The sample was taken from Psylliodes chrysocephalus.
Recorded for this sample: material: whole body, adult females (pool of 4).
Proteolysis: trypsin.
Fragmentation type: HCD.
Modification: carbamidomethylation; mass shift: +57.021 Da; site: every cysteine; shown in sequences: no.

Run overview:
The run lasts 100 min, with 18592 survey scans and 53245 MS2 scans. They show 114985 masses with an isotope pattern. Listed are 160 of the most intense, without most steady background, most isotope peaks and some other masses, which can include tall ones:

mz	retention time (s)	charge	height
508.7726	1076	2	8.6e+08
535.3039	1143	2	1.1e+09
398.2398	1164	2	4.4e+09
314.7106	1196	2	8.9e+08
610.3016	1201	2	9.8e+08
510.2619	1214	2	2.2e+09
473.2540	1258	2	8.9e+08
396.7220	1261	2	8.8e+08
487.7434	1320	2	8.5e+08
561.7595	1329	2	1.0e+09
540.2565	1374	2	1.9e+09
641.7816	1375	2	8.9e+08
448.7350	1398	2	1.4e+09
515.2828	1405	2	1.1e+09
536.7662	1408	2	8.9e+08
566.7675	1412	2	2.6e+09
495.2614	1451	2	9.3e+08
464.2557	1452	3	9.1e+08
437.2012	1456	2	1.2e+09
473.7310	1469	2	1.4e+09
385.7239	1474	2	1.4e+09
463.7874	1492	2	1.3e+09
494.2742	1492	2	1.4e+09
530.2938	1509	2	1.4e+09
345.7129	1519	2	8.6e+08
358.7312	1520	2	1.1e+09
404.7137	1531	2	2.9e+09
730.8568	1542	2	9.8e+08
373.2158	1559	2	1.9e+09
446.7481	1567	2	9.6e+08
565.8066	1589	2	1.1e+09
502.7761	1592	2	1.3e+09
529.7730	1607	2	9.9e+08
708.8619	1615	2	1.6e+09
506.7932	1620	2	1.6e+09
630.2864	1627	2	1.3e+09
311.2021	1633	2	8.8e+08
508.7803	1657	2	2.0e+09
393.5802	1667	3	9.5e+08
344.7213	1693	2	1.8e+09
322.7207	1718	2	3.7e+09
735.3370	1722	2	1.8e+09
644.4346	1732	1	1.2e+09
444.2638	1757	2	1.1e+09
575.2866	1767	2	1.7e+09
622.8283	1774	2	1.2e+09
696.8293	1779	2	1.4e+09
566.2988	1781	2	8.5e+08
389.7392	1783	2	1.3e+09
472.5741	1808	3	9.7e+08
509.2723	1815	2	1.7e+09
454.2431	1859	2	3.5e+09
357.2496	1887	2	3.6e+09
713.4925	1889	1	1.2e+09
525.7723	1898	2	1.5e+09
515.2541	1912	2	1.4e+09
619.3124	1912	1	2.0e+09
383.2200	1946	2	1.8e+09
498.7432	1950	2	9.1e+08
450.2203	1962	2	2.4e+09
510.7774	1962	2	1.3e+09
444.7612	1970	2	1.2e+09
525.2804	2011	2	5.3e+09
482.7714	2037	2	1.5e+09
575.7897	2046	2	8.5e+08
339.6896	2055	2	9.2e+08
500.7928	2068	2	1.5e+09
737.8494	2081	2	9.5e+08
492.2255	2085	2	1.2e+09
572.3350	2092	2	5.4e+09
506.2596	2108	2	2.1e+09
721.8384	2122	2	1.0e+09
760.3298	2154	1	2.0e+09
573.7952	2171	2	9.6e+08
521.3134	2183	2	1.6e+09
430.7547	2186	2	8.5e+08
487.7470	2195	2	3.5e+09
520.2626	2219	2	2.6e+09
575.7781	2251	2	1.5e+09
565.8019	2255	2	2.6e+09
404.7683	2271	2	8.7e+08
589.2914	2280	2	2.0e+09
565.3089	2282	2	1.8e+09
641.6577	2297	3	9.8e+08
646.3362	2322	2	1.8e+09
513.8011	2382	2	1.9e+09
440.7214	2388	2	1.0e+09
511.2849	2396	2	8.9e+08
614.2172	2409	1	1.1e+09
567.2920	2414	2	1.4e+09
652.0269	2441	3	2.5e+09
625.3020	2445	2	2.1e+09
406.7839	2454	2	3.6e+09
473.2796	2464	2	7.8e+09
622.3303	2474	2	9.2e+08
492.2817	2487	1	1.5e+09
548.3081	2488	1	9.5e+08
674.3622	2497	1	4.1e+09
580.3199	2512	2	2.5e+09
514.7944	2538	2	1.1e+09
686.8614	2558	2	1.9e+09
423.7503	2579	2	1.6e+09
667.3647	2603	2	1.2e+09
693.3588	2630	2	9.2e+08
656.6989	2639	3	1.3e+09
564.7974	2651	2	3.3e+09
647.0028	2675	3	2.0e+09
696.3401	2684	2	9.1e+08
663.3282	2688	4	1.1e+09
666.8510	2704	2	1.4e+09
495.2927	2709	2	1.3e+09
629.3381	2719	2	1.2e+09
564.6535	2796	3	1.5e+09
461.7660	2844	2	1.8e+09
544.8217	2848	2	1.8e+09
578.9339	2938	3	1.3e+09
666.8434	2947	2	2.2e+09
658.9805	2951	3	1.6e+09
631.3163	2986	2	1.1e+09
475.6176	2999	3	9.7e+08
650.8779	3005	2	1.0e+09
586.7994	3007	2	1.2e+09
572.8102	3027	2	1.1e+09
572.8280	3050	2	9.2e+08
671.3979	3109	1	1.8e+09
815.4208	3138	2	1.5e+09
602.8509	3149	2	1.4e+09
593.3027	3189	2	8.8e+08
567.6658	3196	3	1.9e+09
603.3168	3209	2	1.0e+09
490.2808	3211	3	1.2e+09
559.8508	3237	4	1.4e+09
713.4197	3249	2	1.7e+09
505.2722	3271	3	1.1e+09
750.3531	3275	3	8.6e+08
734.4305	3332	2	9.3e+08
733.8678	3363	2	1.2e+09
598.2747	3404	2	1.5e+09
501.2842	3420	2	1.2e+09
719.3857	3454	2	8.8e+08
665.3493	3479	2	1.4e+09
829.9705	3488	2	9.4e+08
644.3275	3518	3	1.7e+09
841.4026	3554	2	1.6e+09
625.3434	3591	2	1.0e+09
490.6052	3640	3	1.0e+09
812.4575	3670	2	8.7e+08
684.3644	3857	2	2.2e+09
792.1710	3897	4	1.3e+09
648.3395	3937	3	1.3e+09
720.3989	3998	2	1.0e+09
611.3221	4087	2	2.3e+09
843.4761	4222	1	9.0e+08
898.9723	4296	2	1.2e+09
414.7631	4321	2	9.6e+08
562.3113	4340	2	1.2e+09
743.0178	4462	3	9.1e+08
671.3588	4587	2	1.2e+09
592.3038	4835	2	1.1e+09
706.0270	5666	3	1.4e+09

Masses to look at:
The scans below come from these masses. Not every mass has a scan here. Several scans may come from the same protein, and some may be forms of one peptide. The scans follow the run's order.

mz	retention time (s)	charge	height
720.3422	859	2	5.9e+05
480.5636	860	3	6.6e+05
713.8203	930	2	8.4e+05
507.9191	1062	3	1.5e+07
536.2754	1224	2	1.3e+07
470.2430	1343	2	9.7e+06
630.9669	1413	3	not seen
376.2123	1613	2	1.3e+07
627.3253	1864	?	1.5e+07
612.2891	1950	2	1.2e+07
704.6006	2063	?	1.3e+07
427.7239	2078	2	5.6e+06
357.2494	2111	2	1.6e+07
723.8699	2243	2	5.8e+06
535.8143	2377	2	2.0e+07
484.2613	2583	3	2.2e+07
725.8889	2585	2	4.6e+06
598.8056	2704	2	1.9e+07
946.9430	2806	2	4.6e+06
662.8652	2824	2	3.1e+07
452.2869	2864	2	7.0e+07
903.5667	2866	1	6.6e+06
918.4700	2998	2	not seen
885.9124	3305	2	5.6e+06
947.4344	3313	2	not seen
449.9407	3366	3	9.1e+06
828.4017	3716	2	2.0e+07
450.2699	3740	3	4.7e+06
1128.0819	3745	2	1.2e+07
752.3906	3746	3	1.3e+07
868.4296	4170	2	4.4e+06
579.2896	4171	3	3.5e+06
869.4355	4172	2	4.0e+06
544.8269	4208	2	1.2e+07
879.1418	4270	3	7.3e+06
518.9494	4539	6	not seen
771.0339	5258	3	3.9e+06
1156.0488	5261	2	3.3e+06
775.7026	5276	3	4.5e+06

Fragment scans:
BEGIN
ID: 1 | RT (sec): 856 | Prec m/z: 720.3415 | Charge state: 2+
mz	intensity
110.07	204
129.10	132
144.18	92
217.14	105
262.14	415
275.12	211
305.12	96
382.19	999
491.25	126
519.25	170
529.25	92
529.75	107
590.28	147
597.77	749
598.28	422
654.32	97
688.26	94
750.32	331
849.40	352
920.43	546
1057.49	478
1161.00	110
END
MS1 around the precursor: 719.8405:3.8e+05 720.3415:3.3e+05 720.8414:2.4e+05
Assignments: 262.14 y2 +DK, 750.32 y8, 849.40 y9 +V, 920.43 y10 +A, 1057.49 y11 +H, 529.25 y11++, 597.77 y12++ +H, 654.32 y13++ +I, 382.19 b3 +MIH, 519.25 b4 +H, 590.28 b5 +A, 129.10 y1-H2O, 217.14 a2, 491.25 a4, 275.12 HH internal, 110.07 immonium H, 529.75 y11++ iso1
Match: MIHHAVSGAGTDDK picked at isotope +1
Reliability: very high, 99%

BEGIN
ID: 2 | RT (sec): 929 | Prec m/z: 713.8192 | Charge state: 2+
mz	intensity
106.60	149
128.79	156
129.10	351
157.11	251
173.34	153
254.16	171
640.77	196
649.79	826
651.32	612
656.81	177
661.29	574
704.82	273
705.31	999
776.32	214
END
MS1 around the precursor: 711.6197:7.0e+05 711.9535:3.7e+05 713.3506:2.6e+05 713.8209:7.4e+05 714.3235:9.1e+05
Assignments: 651.32 y5, 254.16 b2 +RP, 661.29 b5 +EYD, 776.32 b6 +D, 640.77 b10++, 704.82 parent-H2O++, 705.31 parent-NH3++
Match: RPEYDDGQYRQ
Reliability: moderate, 70%
Lower-ranked matches: other, very low, 30%

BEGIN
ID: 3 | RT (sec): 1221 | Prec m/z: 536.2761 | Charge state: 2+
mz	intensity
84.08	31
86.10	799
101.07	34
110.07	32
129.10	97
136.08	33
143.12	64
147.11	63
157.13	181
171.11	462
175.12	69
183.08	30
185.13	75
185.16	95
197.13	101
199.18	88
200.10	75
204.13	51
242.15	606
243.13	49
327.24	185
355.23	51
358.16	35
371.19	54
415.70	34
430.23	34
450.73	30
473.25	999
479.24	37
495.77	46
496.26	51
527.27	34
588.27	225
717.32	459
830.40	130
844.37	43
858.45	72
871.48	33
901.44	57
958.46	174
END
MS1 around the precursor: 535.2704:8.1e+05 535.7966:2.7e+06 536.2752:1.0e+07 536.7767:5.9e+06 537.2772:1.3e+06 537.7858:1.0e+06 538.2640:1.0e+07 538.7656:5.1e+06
Assignments: 175.12 y1 +R, 473.25 y4 +PSN, 588.27 y5 +D, 717.32 y6 +E, 830.40 y7 +I, 415.70 y7++, 901.44 y8 +A, 958.46 y9 +G, 171.11 b2 +LG, 242.15 b3 +A, 355.23 b4 +I, 143.12 a2, 327.24 a4, 527.27 parent-H2O++, 157.13 AI-CO internal, 185.13 AI internal, 358.16 IED internal, 371.19 GAIE internal, 86.10 immonium L/I
Match: LGAIEDPSNR
Reliability: very high, 99%

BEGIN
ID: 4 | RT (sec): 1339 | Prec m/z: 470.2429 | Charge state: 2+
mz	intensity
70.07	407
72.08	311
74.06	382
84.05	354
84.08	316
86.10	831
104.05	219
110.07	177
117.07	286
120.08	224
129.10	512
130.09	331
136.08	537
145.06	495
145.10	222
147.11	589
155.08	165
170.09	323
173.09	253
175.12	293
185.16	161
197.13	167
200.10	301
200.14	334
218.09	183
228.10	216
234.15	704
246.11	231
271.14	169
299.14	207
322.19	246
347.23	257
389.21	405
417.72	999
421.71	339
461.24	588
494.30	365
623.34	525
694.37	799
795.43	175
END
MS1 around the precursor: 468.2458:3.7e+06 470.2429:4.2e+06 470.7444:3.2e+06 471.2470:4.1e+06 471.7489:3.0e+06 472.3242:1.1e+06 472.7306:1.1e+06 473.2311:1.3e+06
Assignments: 147.11 y1 +K, 234.15 y2 +S, 347.23 y3 +L, 494.30 y4 +F, 623.34 y5 +E, 694.37 y6 +A, 795.43 y7 +T, 145.06 b2 +SG, 246.11 b3 +T, 129.10 y1-H2O, 130.09 y1-NH3, 389.21 y7-H2O++, 417.72 y8-H2O++, 228.10 b3-H2O, 299.14 b4-H2O, 117.07 a2, 461.24 parent-H2O++, 145.10 TA-CO internal, 155.08 TA-H2O internal, 173.09 TA internal, 74.06 immonium T, 84.05 immonium E-H2O, 84.08 immonium K-NH3, 86.10 immonium L/I, 120.08 immonium F
Match: SGTAEFLSK
Reliability: very high, 99%

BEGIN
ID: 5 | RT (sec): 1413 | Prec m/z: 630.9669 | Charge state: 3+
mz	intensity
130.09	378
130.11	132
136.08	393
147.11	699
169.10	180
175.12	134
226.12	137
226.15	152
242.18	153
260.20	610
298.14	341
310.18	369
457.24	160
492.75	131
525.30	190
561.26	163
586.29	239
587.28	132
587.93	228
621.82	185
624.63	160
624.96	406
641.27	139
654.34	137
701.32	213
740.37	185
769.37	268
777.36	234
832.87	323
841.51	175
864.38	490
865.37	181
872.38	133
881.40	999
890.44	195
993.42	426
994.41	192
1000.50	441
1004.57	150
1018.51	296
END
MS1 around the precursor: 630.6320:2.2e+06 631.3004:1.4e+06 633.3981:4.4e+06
Assignments: 147.11 y1 +K, 310.18 y2 +Y, 457.24 y3 +F, 586.29 y4 +E, 701.32 y5 +D, 864.38 y6 +Y, 993.42 y7 +E, 561.26 y8++ +K, 832.87 y13++, 881.40 y14++ +P, 587.93 y14+++, 226.15 b2 +KP, 525.30 b5 +AEV, 654.34 b6 +E, 769.37 b7 +D, 130.09 y1-NH3, 624.63 parent-H2O+++, 624.96 parent-NH3+++, 169.10 PA internal, 298.14 PAE internal, 136.08 immonium Y
Match: KPAEVEDKEYDEFYK picked at isotope +1
Reliability: very high, 99%

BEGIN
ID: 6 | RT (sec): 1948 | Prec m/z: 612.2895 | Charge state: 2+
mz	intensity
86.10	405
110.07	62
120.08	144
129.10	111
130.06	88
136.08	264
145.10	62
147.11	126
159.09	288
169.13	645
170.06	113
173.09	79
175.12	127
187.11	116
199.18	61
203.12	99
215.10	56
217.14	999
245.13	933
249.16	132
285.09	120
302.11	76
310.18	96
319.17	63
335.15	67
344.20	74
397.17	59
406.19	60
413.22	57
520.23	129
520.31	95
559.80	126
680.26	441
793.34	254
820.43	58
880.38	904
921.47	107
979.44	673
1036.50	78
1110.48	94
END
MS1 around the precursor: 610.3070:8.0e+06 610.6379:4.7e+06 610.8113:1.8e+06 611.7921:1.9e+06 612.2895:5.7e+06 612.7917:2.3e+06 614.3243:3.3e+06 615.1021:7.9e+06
Assignments: 175.12 y1 +R, 335.15 y2 +C, 520.23 y4 +NA, 680.26 y5 +C, 793.34 y6 +L, 397.17 y6++, 880.38 y7 +S, 979.44 y8 +V, 1110.48 y9 +M, 245.13 b2 +LM, 344.20 b3 +V, 413.22 b4-H2O, 217.14 a2, 187.11 VS internal, 86.10 immonium L/I
Match: LMVSLCNACR
Reliability: very high, 99%

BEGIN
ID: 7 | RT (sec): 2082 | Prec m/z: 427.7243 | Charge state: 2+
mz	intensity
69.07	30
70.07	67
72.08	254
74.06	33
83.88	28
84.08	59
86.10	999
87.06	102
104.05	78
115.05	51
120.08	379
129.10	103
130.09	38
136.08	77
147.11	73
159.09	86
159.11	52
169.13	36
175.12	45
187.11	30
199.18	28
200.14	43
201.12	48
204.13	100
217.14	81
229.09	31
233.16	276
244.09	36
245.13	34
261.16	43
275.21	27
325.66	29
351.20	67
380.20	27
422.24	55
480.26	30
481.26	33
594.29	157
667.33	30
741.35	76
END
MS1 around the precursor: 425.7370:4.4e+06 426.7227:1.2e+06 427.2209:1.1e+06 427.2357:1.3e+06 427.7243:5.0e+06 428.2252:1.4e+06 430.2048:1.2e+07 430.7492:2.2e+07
Assignments: 147.11 y1 +K, 204.13 y2 +G, 351.20 y3 +F, 422.24 y4 +A, 594.29 y6 +GD, 741.35 y7 +F, 261.16 b2 +IF, 129.10 y1-H2O, 130.09 y1-NH3, 187.11 y2-NH3, 233.16 a2, 244.09 GDA internal, 84.08 immonium K-NH3, 86.10 immonium L/I, 120.08 immonium F
Match: IFGDAFGK
Reliability: very high, 99%

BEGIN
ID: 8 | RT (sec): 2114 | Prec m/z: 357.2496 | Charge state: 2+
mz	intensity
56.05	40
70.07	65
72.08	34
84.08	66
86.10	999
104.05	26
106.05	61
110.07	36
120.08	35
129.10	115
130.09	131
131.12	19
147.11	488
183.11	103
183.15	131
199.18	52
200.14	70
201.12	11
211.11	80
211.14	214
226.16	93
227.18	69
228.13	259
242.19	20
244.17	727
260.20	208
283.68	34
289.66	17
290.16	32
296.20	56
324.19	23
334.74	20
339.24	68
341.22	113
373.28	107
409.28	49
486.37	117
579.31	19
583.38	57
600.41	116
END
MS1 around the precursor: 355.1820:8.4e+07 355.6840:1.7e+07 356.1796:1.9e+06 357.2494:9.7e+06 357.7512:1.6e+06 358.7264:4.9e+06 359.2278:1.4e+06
Assignments: none
Match: no peptide assigned

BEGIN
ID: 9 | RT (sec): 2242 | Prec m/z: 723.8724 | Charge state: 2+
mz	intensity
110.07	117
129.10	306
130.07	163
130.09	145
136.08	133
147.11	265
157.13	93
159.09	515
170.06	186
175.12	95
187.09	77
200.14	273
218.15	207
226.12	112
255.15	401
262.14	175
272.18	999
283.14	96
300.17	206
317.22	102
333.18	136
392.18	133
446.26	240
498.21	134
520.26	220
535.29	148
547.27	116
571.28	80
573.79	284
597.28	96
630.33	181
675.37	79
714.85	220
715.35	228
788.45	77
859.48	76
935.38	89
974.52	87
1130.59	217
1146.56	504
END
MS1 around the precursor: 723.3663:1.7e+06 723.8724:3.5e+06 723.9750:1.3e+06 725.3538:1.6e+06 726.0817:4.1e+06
Assignments: 147.11 y1 +K, 218.15 y2 +A, 317.22 y3 +V, 547.27 y5 +DD, 675.37 y6 +K, 788.45 y7 +L, 859.48 y8 +A, 974.52 y9 +D, 1146.56 y11 +GD, 573.79 y11++, 630.33 y12++ +L, 300.17 b2 +WL, 129.10 y1-H2O, 130.09 y1-NH3, 272.18 a2, 714.85 parent-NH3++, 159.09 immonium W, 715.35 parent-NH3++ iso1
Match: WLGDDALKDDVAK picked at isotope +1
Reliability: very high, 99%

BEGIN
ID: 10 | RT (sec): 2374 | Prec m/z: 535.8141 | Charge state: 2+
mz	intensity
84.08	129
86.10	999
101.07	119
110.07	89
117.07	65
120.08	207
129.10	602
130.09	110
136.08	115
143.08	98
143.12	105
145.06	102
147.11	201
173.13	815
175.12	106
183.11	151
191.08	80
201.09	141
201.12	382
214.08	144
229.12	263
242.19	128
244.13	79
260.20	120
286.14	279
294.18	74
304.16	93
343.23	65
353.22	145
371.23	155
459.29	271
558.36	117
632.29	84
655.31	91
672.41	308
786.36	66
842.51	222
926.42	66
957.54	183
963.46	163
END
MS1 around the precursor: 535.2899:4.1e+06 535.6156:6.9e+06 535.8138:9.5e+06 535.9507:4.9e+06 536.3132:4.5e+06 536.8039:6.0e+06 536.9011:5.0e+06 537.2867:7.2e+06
Assignments: 147.11 y1 +K, 260.20 y2 +L, 459.29 y4 +AQ, 558.36 y5 +V, 672.41 y6 +N, 842.51 y8 +GL, 957.54 y9 +D, 229.12 b2 +LD, 286.14 b3 +G, 129.10 y1-H2O, 130.09 y1-NH3, 242.19 y2-H2O, 371.23 y3-NH3, 201.12 a2, 84.08 immonium K-NH3, 86.10 immonium L/I, 101.07 immonium Q
Match: LDGLNVAQLK
Reliability: very high, 99%

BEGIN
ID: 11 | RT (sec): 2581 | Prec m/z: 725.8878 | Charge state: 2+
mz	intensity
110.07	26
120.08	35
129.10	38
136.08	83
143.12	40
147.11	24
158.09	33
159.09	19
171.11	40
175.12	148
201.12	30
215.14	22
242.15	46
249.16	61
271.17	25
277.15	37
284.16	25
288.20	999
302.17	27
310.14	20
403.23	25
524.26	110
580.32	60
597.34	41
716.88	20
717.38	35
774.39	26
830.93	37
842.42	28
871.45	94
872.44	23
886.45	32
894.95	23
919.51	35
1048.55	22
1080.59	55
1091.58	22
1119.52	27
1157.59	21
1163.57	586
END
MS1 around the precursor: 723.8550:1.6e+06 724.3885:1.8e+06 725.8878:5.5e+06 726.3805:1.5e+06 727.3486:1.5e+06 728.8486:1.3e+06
Assignments: 175.12 y1 +R, 288.20 y2 +L, 403.23 y3 +D, 871.45 y7, 277.15 b2 +LY, 580.32 b4 +FR, 919.51 b7 +PLE, 1048.55 b8 +E, 1163.57 b9 +D, 158.09 y1-NH3, 271.17 y2-NH3, 1157.59 y9-NH3, 249.16 a2, 717.38 parent-NH3++, 120.08 immonium F, 136.08 immonium Y
Match: LYFRPLEEDLR
Reliability: very high, 99%

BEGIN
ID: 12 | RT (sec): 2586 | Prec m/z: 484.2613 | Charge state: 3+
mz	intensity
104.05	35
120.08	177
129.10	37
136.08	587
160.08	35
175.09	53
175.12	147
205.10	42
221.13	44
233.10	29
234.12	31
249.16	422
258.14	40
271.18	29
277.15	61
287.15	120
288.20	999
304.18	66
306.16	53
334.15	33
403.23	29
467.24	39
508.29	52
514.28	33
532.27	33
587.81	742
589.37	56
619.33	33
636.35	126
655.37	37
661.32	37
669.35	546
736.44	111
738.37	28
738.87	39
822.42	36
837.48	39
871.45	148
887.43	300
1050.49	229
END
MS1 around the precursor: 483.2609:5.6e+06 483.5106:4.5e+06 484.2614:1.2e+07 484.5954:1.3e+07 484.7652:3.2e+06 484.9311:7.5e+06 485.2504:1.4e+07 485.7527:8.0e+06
Same neutral mass as scan 11, in a different charge state and at about the same time. The peaks in common include scan 11's b2, y1, y2, y3 and y7.
Assignments: 175.12 y1 +R, 288.20 y2 +L, 403.23 y3 +D, 532.27 y4 +E, 661.32 y5 +E, 871.45 y7 +PL, 514.28 y8++ +R, 587.81 y9++ +F, 669.35 y10++ +Y, 277.15 b2 +LY, 271.18 y2-NH3, 249.16 a2, 304.18 FR internal, 467.24 YFR internal, 120.08 immonium F, 136.08 immonium Y
Match: LYFRPLEEDLR
Reliability: very high, 99%

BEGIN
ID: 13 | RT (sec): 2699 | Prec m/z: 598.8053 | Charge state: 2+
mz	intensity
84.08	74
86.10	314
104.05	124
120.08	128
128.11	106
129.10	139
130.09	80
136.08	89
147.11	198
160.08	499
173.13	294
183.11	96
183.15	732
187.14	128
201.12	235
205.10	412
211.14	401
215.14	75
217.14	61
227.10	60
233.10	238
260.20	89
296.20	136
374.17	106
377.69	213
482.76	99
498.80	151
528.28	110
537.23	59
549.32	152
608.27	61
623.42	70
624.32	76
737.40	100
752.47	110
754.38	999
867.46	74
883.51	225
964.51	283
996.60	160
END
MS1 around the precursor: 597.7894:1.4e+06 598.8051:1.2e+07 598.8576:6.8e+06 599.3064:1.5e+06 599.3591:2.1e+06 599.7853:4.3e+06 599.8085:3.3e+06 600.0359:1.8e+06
Assignments: 147.11 y1 +K, 528.28 y4 +FYA, 754.38 y6 +PE, 377.69 y6++, 867.46 y7 +L, 964.51 y8 +P, 482.76 y8++, 233.10 b2 +MT, 129.10 y1-H2O, 130.09 y1-NH3, 201.12 y2-NH3, 205.10 a2, 183.15 PL-CO internal, 211.14 PL internal, 227.10 PE internal, 374.17 PEF internal, 537.23 PEFY internal, 608.27 PEFYA internal, 84.08 immonium K-NH3, 86.10 immonium L/I, 104.05 immonium M, 120.08 immonium F, 136.08 immonium Y
Match: MTPLPEFYAK
Reliability: very high, 99%

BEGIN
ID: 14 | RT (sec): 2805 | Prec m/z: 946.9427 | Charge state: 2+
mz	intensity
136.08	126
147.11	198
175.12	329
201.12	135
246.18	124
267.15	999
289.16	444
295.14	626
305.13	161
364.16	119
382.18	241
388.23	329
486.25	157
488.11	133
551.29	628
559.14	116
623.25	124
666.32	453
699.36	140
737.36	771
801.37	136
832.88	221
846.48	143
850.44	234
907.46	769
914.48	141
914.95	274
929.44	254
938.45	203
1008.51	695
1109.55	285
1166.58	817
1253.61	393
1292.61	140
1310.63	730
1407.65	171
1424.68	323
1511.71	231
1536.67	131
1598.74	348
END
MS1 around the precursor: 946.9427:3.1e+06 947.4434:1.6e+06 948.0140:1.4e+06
Assignments: 175.12 y1 +R, 289.16 y2 +N, 388.23 y3 +V, 551.29 y4 +Y, 666.32 y5 +D, 737.36 y6 +A, 850.44 y7 +L, 907.46 y8 +G, 1008.51 y9 +T, 1109.55 y10 +T, 1166.58 y11 +G, 1253.61 y12 +S, 1310.63 y13 +G, 1424.68 y14 +N, 1511.71 y15 +S, 1598.74 y16 +S, 295.14 b2 +FF, 382.18 b3 +S, 1292.61 y13-H2O, 1407.65 y14-NH3, 364.16 b3-H2O, 623.25 b6-NH3, 267.15 a2, 136.08 immonium Y
Match: FFSSNGSGTTGLADYVNR
Reliability: very high, 99%

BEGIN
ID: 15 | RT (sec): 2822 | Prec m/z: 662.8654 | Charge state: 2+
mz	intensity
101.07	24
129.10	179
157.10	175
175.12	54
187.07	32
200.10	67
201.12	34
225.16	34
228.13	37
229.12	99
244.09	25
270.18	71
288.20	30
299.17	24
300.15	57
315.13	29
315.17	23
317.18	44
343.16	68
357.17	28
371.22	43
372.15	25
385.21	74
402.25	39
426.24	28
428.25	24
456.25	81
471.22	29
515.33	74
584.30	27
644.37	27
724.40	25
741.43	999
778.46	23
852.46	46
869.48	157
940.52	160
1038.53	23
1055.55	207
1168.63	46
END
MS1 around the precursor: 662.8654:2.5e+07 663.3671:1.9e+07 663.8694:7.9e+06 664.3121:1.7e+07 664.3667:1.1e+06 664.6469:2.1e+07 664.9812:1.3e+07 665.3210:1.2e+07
Assignments: 175.12 y1 +R, 288.20 y2 +I, 402.25 y3 +N, 515.33 y4 +L, 644.37 y5 +E, 741.43 y6 +P, 371.22 y6++, 869.48 y7 +Q, 940.52 y8 +A, 1055.55 y9 +D, 1168.63 y10 +L, 157.10 b2 +GV, 270.18 b3 +L, 385.21 b4 +D, 456.25 b5 +A, 584.30 b6 +Q, 724.40 y6-NH3, 852.46 y7-NH3, 426.24 y7-H2O++, 1038.53 y9-NH3, 129.10 a2, 428.25 a5, 187.07 DA internal, 200.10 AQ internal, 201.12 LD-CO internal, 228.13 LN internal, 229.12 LD internal, 300.15 LDA internal, 315.13 DAQ internal, 101.07 immonium Q
Match: GVLDAQPELNIR
Reliability: very high, 99%

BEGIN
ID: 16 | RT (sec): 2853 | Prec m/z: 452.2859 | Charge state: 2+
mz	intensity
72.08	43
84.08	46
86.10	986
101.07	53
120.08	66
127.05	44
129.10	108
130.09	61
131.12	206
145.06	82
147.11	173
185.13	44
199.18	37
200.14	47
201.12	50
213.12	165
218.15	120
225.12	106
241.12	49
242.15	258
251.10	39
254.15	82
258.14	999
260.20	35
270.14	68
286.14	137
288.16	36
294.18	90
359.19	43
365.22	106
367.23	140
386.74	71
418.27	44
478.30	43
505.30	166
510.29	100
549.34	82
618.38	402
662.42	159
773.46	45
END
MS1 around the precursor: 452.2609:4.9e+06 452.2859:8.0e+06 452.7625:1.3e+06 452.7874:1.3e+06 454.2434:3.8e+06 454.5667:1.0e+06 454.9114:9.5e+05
Assignments: 147.11 y1 +K, 294.18 y2 +F, 365.22 y3 +A, 478.30 y4 +I, 549.34 y5 +A, 662.42 y6 +I, 242.15 b2 +LQ, 129.10 y1-H2O, 130.09 y1-NH3, 773.46 y7-NH3, 225.12 b2-NH3, 84.08 immonium K-NH3, 86.10 immonium L/I, 101.07 immonium Q, 120.08 immonium F
Match: LQIAIAFK
Reliability: very high, 99%

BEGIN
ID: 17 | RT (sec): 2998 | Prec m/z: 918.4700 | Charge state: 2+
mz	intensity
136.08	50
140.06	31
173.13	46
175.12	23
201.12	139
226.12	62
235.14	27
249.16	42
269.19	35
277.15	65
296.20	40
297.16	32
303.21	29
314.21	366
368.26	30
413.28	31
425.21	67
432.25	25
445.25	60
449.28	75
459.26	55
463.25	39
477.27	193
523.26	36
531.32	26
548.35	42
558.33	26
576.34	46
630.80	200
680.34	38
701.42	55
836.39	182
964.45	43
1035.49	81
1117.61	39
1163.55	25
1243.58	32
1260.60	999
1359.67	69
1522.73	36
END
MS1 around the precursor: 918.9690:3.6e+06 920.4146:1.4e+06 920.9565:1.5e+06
Assignments: 175.12 y1 +R, 523.26 y4 +SFN, 836.39 y7 +PSE, 964.45 y8 +Q, 1035.49 y9 +A, 1163.55 y10 +Q, 1260.60 y11 +P, 630.80 y11++, 1359.67 y12 +V, 680.34 y12++, 1522.73 y13 +Y, 201.12 b2 +SL, 314.21 b3 +L, 477.27 b4 +Y, 576.34 b5 +V, 1243.58 y11-NH3, 296.20 b3-H2O, 459.26 b4-H2O, 558.33 b5-H2O, 173.13 a2, 449.28 a4, 548.35 a5, 226.12 PQ internal, 249.16 LY-CO internal, 277.15 LY internal, 297.16 PQA internal, 425.21 PQAQ internal, 136.08 immonium Y
Match: SLLYVPQAQPSESFNR
Reliability: very high, 99%

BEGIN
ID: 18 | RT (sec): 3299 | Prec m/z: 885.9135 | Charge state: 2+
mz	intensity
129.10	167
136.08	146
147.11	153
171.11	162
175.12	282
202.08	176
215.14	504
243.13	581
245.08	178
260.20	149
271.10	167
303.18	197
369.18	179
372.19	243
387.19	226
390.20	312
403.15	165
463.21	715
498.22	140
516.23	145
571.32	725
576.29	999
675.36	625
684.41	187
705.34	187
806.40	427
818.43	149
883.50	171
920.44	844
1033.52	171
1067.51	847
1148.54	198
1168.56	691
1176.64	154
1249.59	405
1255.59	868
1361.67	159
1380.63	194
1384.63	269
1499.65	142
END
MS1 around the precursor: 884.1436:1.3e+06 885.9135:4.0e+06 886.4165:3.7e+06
Assignments: 175.12 y1 +R, 303.18 y2 +Q, 463.21 y3 +C, 576.29 y4 +L, 675.36 y5 +V, 806.40 y6 +M, 920.44 y7 +N, 1067.51 y8 +F, 1168.56 y9 +T, 1255.59 y10 +S, 1384.63 y11 +E, 1499.65 y12 +D, 171.11 b2 +LG, 387.19 b4 +TD, 516.23 b5 +E, 369.18 b4-H2O, 498.22 b5-H2O, 245.08 DE internal, 403.15 GTDE internal
Match: LGTDESTFNMVLCQR
Reliability: very high, 99%

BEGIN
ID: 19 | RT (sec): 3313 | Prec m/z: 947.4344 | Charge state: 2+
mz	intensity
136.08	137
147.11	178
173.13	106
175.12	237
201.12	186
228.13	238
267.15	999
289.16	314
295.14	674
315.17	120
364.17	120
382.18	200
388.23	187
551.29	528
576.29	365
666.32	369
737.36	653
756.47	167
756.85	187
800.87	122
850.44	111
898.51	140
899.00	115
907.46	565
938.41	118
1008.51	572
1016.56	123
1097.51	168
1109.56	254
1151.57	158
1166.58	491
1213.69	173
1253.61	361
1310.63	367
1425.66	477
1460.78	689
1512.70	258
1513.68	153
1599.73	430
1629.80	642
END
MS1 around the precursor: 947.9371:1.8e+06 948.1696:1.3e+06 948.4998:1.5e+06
Compared with scan 14, the neutral mass is about 0.98 Da heavier. Recurring here: that scan's y6, y7, y8, y9, y10, y11, y12 and y13. Moved by the same mass: that scan's y14 to 1425.66, y15 to 1512.70, y16 to 1599.73.
Assignments: 175.12 y1 +R, 289.16 y2 +N, 388.23 y3 +V, 551.29 y4 +Y, 666.32 y5 +D, 737.36 y6 +A, 850.44 y7 +L, 907.46 y8 +G, 1008.51 y9 +T, 1109.56 y10 +T, 1166.58 y11 +G, 1253.61 y12 +S, 1310.63 y13 +G, 1425.66 y14 +N[+0.9840], 1512.70 y15 +S, 756.85 y15++, 1599.73 y16 +S, 295.14 b2 +FF, 382.18 b3 +S, 364.17 b3-H2O, 267.15 a2, 136.08 immonium Y
Match: FFSSN[+0.9840]GSGTTGLADYVNR
Reliability: very high, 99%

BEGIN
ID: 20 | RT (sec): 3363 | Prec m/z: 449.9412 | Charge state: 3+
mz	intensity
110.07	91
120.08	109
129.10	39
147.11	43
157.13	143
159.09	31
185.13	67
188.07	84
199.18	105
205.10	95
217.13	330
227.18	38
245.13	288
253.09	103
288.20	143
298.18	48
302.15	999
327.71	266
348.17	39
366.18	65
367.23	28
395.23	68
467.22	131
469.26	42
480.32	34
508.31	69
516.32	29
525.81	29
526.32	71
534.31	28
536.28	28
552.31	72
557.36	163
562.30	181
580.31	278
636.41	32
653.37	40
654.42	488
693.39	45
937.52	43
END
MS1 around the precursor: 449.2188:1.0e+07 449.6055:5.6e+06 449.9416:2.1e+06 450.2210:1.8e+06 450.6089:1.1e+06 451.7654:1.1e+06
Assignments: 147.11 y1 +K, 557.36 y5, 654.42 y6 +P, 327.71 y6++, 253.09 b2 +HD, 366.18 b3 +L, 467.22 b4 +T, 580.31 b5 +L, 693.39 b6 +I, 129.10 y1-H2O, 636.41 y6-H2O, 348.17 b3-H2O, 562.30 b5-H2O, 552.31 a5, 298.18 PSL internal, 395.23 IPPS internal, 508.31 PPSLL internal, 110.07 immonium H
Match: HDLTLIPPSLLK picked at isotope +1
Reliability: high, 90%

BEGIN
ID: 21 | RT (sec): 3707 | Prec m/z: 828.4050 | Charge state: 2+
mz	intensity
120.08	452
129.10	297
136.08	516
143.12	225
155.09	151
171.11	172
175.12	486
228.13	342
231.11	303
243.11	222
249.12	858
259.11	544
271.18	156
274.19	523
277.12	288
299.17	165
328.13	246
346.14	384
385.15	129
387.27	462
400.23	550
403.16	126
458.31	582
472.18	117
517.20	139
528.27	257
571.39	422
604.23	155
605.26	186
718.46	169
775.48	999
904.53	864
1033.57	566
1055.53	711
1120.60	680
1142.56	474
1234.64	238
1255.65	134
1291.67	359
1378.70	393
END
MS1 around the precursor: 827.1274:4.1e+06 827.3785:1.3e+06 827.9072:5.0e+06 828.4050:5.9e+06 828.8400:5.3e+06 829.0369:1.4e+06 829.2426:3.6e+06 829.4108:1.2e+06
Assignments: 175.12 y1 +R, 274.19 y2 +V, 387.27 y3 +I, 458.31 y4 +A, 571.39 y5 +L, 718.46 y6 +F, 775.48 y7 +G, 904.53 y8 +E, 1033.57 y9 +E, 1120.60 y10 +S, 1234.64 y11 +N, 1291.67 y12 +G, 1378.70 y13 +S, 277.12 b2 +EF, 259.11 b2-H2O, 346.14 b3-H2O, 403.16 b4-H2O, 517.20 b5-H2O, 249.12 a2, 120.08 immonium F
Match: EFSGNSEEGFLAIVR picked at isotope +1
Reliability: very high, 99%

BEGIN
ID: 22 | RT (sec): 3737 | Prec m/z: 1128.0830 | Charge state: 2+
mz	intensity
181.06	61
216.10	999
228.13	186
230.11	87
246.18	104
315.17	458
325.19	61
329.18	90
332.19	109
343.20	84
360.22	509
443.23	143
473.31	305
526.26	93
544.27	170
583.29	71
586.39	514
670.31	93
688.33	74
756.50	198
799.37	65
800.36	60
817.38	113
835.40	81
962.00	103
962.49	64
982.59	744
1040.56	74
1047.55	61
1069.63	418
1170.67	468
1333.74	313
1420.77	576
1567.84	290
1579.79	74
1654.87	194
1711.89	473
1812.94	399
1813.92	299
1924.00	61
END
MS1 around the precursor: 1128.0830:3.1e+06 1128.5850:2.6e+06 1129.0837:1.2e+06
Assignments: 246.18 y2 +VK, 360.22 y3 +N, 473.31 y4 +I, 586.39 y5 +L, 756.50 y7 +GI, 982.59 y9 +PE, 1069.63 y10 +S, 1170.67 y11 +T, 1333.74 y12 +Y, 1420.77 y13 +S, 1567.84 y14 +F, 1654.87 y15 +S, 1711.89 y16 +G, 1812.94 y17 +T, 216.10 b2 +SQ, 315.17 b3 +V, 443.23 b4 +Q, 544.27 b5 +T, 688.33 b7 +GS, 835.40 b8 +F, 343.20 y3-NH3, 962.00 y18-H2O++, 962.49 y18-NH3++, 526.26 b5-H2O, 583.29 b6-H2O, 670.31 b7-H2O, 817.38 b8-H2O, 228.13 QV internal, 230.11 QT internal, 329.18 VQT internal
Match: SQVQTGSFSYTSPEGILINVK
Reliability: very high, 99%

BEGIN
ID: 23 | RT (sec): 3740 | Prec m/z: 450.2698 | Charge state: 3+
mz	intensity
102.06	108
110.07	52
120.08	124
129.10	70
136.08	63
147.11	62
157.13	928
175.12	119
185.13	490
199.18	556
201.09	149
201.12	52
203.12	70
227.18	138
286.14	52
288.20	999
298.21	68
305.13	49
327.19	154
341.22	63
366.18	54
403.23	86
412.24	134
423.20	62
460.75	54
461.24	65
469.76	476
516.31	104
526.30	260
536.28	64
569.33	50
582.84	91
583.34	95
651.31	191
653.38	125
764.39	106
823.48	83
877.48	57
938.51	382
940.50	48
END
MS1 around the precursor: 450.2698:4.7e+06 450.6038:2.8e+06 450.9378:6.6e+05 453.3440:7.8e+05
Assignments: 147.11 y1 +K, 823.48 y7, 412.24 y7++, 938.51 y8 +N[+0.9840], 469.76 y8++, 526.30 y9++ +L, 582.84 y10++ +L, 185.13 b2 +LA, 298.21 b3 +L, 129.10 y1-H2O, 201.12 y2-NH3, 460.75 y8-H2O++, 461.24 y8-NH3++, 157.13 a2, 199.18 LL-CO internal, 227.18 LL internal, 120.08 immonium F, 583.34 y10++ iso1
Match: LALLN[+0.9840]LFTLMAK
Reliability: very low, 35%
Lower-ranked matches: other, moderate, 65%

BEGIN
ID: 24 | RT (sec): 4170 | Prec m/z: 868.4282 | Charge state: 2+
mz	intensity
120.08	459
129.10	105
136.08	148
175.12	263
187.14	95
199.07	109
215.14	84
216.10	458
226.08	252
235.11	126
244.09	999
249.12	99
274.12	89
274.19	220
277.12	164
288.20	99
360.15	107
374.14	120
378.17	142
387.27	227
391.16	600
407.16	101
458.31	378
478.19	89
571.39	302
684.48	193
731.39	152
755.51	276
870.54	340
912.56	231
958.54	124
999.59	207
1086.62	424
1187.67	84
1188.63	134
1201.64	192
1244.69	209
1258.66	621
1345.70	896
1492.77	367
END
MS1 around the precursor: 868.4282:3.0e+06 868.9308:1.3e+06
Assignments: 175.12 y1 +R, 274.19 y2 +V, 387.27 y3 +I, 458.31 y4 +A, 571.39 y5 +L, 684.48 y6 +L, 755.51 y7 +A, 870.54 y8 +D, 999.59 y9 +E, 1086.62 y10 +S, 1201.64 y11 +D, 1258.66 y12 +G, 1345.70 y13 +S, 1492.77 y14 +F, 244.09 b2 +NE, 391.16 b3 +F, 478.19 b4 +S, 226.08 b2-H2O, 374.14 b3-NH3, 216.10 a2, 235.11 FS internal, 249.12 EF-CO internal, 277.12 EF internal, 407.16 FSGD internal, 120.08 immonium F
Match: NEFSGDSEDALLAIVR
Reliability: very high, 99%

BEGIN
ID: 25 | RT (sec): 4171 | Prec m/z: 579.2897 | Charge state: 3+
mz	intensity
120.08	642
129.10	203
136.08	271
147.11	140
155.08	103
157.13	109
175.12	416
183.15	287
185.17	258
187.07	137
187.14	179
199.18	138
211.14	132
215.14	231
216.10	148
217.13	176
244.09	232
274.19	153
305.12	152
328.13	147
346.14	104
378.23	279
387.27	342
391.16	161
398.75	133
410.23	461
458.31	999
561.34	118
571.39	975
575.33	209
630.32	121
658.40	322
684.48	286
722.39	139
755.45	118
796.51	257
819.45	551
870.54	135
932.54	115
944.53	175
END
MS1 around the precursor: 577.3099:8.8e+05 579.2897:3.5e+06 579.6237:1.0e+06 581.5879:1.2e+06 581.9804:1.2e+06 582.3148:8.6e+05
The same neutral mass as scan 24, at another charge and at about the same time. The peaks in common include that scan's b3, y1, y2, y3, y4, y5, y6 and y8.
Assignments: 175.12 y1 +R, 274.19 y2 +V, 387.27 y3 +I, 458.31 y4 +A, 571.39 y5 +L, 684.48 y6 +L, 870.54 y8 +DA, 244.09 b2 +NE, 391.16 b3 +F, 216.10 a2, 187.07 DA internal, 120.08 immonium F
Match: NEFSGDSEDALLAIVR
Reliability: very high, 99%

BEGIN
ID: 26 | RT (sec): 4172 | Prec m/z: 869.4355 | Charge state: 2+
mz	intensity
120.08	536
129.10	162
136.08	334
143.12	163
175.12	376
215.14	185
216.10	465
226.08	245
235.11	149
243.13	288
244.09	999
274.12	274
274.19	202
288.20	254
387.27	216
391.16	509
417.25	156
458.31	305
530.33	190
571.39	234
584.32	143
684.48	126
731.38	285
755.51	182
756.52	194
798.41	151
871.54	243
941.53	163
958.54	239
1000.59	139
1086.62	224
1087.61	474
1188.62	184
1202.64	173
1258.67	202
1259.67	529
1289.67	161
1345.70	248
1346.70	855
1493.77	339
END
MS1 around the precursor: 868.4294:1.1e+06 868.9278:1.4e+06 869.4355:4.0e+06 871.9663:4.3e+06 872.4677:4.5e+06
Assignments: 175.12 y1 +R, 274.19 y2 +V, 387.27 y3 +I, 458.31 y4 +A, 571.39 y5 +L, 684.48 y6 +L, 755.51 y7 +A, 1086.62 y10 +SED, 1258.67 y12 +GD, 1345.70 y13 +S, 244.09 b2 +NE, 391.16 b3 +F, 226.08 b2-H2O, 216.10 a2, 235.11 FS internal, 120.08 immonium F, 756.52 y7 iso1, 1259.67 y12 iso1, 1346.70 y13 iso1
Match: NEFSGDSEDALLAIVR picked at isotope +2
Reliability: very high, 99%

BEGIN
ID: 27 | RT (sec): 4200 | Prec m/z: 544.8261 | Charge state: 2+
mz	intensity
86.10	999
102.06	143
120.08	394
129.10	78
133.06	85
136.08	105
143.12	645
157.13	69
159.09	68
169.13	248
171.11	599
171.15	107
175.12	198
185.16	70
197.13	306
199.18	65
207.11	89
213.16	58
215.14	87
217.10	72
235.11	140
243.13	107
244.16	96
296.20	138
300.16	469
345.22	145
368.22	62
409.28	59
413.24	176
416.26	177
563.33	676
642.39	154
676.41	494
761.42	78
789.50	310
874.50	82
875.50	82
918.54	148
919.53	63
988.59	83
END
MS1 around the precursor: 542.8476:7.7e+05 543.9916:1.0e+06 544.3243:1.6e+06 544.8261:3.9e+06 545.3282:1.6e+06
Assignments: 175.12 y1 +R, 345.22 y3 +GI, 416.26 y4 +A, 563.33 y5 +F, 676.41 y6 +I, 789.50 y7 +L, 918.54 y8 +E, 171.11 b2 +GL, 300.16 b3 +E, 413.24 b4 +L, 143.12 a2, 215.14 LE-CO internal, 243.13 LE internal, 86.10 immonium L/I, 102.06 immonium E, 120.08 immonium F
Match: GLELIFAGIR
Reliability: very high, 99%

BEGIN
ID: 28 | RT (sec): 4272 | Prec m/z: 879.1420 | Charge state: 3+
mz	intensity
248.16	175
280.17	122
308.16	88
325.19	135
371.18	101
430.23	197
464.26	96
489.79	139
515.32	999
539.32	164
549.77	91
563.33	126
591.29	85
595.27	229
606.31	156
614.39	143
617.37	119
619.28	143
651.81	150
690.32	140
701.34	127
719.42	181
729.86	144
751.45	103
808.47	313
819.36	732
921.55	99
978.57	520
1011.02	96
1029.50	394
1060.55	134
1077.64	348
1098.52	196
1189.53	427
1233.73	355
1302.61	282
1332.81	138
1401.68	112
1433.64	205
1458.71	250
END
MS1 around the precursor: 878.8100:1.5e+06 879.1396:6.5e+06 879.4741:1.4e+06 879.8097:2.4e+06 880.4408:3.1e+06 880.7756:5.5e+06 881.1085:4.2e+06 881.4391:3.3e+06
Assignments: none
Match: no reliable match

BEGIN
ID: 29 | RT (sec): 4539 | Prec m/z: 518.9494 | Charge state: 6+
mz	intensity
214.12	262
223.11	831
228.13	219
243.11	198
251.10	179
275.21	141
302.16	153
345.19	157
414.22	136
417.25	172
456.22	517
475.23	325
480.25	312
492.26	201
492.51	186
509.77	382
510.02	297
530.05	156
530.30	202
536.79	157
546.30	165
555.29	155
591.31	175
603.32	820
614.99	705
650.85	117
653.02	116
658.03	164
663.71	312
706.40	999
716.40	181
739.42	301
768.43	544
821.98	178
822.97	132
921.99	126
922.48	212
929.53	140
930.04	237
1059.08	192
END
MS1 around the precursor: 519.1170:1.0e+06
Assignments: none
Match: unidentified

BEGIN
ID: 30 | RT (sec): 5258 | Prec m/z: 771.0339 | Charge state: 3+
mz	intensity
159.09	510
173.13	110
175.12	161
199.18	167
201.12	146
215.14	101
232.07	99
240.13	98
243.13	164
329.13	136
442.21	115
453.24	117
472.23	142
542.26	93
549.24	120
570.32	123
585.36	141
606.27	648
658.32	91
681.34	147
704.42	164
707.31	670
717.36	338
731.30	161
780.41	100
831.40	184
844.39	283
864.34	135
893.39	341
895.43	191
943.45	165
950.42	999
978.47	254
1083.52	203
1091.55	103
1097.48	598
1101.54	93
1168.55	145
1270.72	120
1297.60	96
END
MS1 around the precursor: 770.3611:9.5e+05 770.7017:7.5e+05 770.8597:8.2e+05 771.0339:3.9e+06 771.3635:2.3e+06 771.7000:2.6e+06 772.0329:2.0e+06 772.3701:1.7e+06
Assignments: 175.12 y1 +R, 549.24 y4 +NME, 606.27 y5 +G, 707.31 y6 +T, 893.39 y7 +W, 950.42 y8 +G, 1097.48 y9 +F, 1297.60 y11 +SL, 201.12 b2 +LS, 731.30 b7, 844.39 b8 +L, 943.45 b9 +V, 1083.52 b11-H2O, 173.13 a2, 232.07 CA internal, 329.13 PCA internal, 442.21 PCAL internal, 159.09 immonium W
Match: LSDSPCALVASLFGWTGNMER
Reliability: very high, 99%

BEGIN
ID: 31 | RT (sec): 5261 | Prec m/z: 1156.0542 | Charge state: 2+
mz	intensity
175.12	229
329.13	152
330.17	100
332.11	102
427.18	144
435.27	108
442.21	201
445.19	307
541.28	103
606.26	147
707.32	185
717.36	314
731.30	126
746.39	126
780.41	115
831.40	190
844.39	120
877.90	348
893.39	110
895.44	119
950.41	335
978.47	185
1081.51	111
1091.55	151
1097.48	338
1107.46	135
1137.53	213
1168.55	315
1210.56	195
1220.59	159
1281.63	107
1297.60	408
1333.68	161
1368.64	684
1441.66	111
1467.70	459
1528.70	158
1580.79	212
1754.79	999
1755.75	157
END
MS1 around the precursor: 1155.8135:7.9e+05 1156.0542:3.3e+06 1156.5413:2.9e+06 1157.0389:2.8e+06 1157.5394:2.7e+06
The same neutral mass as scan 30, in a different charge state and at about the same time. Shared peaks include scan 30's b8, y1, y5, y6, y7, y8, y9 and y11.
Assignments: 175.12 y1 +R, 606.26 y5, 707.32 y6 +T, 893.39 y7 +W, 950.41 y8 +G, 1097.48 y9 +F, 1210.56 y10 +L, 1297.60 y11 +S, 1368.64 y12 +A, 1467.70 y13 +V, 1580.79 y14 +L, 731.30 b7, 844.39 b8 +L, 329.13 PCA internal, 442.21 PCAL internal, 541.28 PCALV internal
Match: LSDSPCALVASLFGWTGNMER
Reliability: high, 90%
Probable second peptide in the scan: LDSELPESCISWDVMDFLR (2+), giving 435.27 y3, 445.19 b4, 780.41 y6, 895.44 y7, 1081.51 y8, 1168.55 y9, 1281.63 y10, 1441.66 y11, 1528.70 y12, 1754.79 y14

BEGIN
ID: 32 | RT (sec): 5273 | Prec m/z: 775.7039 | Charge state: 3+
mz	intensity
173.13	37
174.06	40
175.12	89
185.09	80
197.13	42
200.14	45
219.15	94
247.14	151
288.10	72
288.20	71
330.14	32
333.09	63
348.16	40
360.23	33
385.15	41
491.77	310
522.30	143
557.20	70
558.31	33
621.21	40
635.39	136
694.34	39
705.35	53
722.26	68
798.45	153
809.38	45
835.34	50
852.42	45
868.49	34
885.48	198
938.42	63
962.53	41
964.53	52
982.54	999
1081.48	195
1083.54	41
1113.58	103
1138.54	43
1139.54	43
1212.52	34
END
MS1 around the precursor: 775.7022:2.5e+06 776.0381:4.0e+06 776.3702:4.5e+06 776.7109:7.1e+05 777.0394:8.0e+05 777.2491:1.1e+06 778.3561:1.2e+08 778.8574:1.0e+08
Assignments: 175.12 y1 +R, 288.20 y2 +I, 522.30 y4 +SF, 635.39 y5 +L, 798.45 y6 +Y, 885.48 y7 +S, 982.54 y8 +P, 491.77 y8++, 1113.58 y9 +M, 247.14 b2 +VF, 360.23 b3 +I, 705.35 b6 +TDE, 852.42 b7 +F, 1081.48 b9 +ND, 1212.52 b10 +M, 964.53 y8-H2O, 219.15 a2, 185.09 PS internal, 348.16 PSY internal
Match: VFITDEFNDMMPSYLSFIR
Reliability: very high, 99%

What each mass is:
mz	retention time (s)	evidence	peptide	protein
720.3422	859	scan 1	MIHHAVSGAGTDDK picked at isotope +1	Annexin (A0A9P0G8K2)
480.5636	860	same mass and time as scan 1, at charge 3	MIHHAVSGAGTDDK picked at isotope +1	Annexin (A0A9P0G8K2)
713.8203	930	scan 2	RPEYDDGQYRQ (uncertain)	Endocuticle structural glycoprotein SgAbd-2 (A0A9P0CNA7), if the peptide is right
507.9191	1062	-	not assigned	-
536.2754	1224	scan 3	LGAIEDPSNR	Heat shock protein 83 (A0A9P0CMD7)
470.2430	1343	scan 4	SGTAEFLSK	Heat shock protein 83 (A0A9P0CMD7)
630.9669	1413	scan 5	KPAEVEDKEYDEFYK picked at isotope +1	Heat shock protein 83 (A0A9P0CMD7)
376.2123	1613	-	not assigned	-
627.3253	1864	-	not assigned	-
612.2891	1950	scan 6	LMVSLCNACR	a variant or close relative of Annexin (A0A9P0G8K2)
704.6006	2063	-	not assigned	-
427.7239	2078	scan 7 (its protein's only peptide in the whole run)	IFGDAFGK	DnaJ homolog l(2)tid, mitochondrial (A0A9P0CVP0) (rests on one peptide)
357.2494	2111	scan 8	not assigned	-
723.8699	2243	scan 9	WLGDDALKDDVAK picked at isotope +1	Heat shock protein 83 (A0A9P0CMD7)
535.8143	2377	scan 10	LDGLNVAQLK	Heat shock protein 83 (A0A9P0CMD7)
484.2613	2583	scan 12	LYFRPLEEDLR	Annexin (A0A9P0G8K2)
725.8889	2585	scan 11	LYFRPLEEDLR	Annexin (A0A9P0G8K2)
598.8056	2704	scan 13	MTPLPEFYAK	Annexin (A0A9P0G8K2)
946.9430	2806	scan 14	FFSSNGSGTTGLADYVNR	Heat shock protein 83 (A0A9P0CMD7)
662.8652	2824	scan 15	GVLDAQPELNIR	Heat shock protein 83 (A0A9P0CMD7)
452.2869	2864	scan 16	LQIAIAFK	Annexin (A0A9P0G8K2)
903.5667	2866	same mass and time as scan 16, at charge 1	LQIAIAFK	Annexin (A0A9P0G8K2)
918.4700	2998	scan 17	SLLYVPQAQPSESFNR	Heat shock protein 83 (A0A9P0CMD7)
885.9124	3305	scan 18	LGTDESTFNMVLCQR	a variant or close relative of Annexin (A0A9P0G8K2)
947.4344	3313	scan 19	FFSSN[+0.9840]GSGTTGLADYVNR	Heat shock protein 83 (A0A9P0CMD7)
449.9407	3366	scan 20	HDLTLIPPSLLK picked at isotope +1	Epoxide hydrolase (A0A9P0GB51)
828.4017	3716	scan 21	EFSGNSEEGFLAIVR picked at isotope +1	Annexin (A0A9P0G8K2)
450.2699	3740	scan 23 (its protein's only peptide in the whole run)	LALLN[+0.9840]LFTLMAK (only a guess)	PH domain-containing protein (A0A9P0CIS7), if the peptide is right (rests on one peptide)
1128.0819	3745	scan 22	SQVQTGSFSYTSPEGILINVK	Endocuticle structural glycoprotein SgAbd-2 (A0A9P0CNA7)
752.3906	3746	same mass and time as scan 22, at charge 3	SQVQTGSFSYTSPEGILINVK	Endocuticle structural glycoprotein SgAbd-2 (A0A9P0CNA7)
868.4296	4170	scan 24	NEFSGDSEDALLAIVR	a variant or close relative of Annexin (A0A9P0G8K2)
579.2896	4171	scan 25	NEFSGDSEDALLAIVR	a variant or close relative of Annexin (A0A9P0G8K2)
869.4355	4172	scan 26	NEFSGDSEDALLAIVR picked at isotope +2	a variant or close relative of Annexin (A0A9P0G8K2)
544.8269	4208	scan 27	GLELIFAGIR	Endocuticle structural glycoprotein SgAbd-2 (A0A9P0CNA7)
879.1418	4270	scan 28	not assigned	-
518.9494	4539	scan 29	not assigned	-
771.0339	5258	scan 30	LSDSPCALVASLFGWTGNMER	Heat shock protein 83 (A0A9P0CMD7)
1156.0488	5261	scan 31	LSDSPCALVASLFGWTGNMER	Heat shock protein 83 (A0A9P0CMD7)
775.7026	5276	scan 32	VFITDEFNDMMPSYLSFIR	Heat shock protein 83 (A0A9P0CMD7)

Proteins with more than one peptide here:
- Scans 1, 6, 11, 12, 13, 16, 18, 21, 24, 25 and 26: 8 peptides of Annexin (PSYICH_LOCUS1839, A0A9P0G8K2) or of its close relatives.
- Scans 3, 4, 5, 9, 10, 14, 15, 17, 19, 30, 31 and 32: 10 peptides of Heat shock protein 83 (PSYICH_LOCUS3744, A0A9P0CMD7). These scans cover residues 58-67, 124-135, 169-177, 345-359, 384-399, 414-432, 491-500, 509-526, 617-629 and 636-656 of its 782 residues.
- Scans 22 and 27: 2 peptides of Endocuticle structural glycoprotein SgAbd-2 (PSYICH_LOCUS5810, A0A9P0CNA7). These scans cover residues 171-191 and 219-228 of its 258 residues. Scan 2 may belong here too.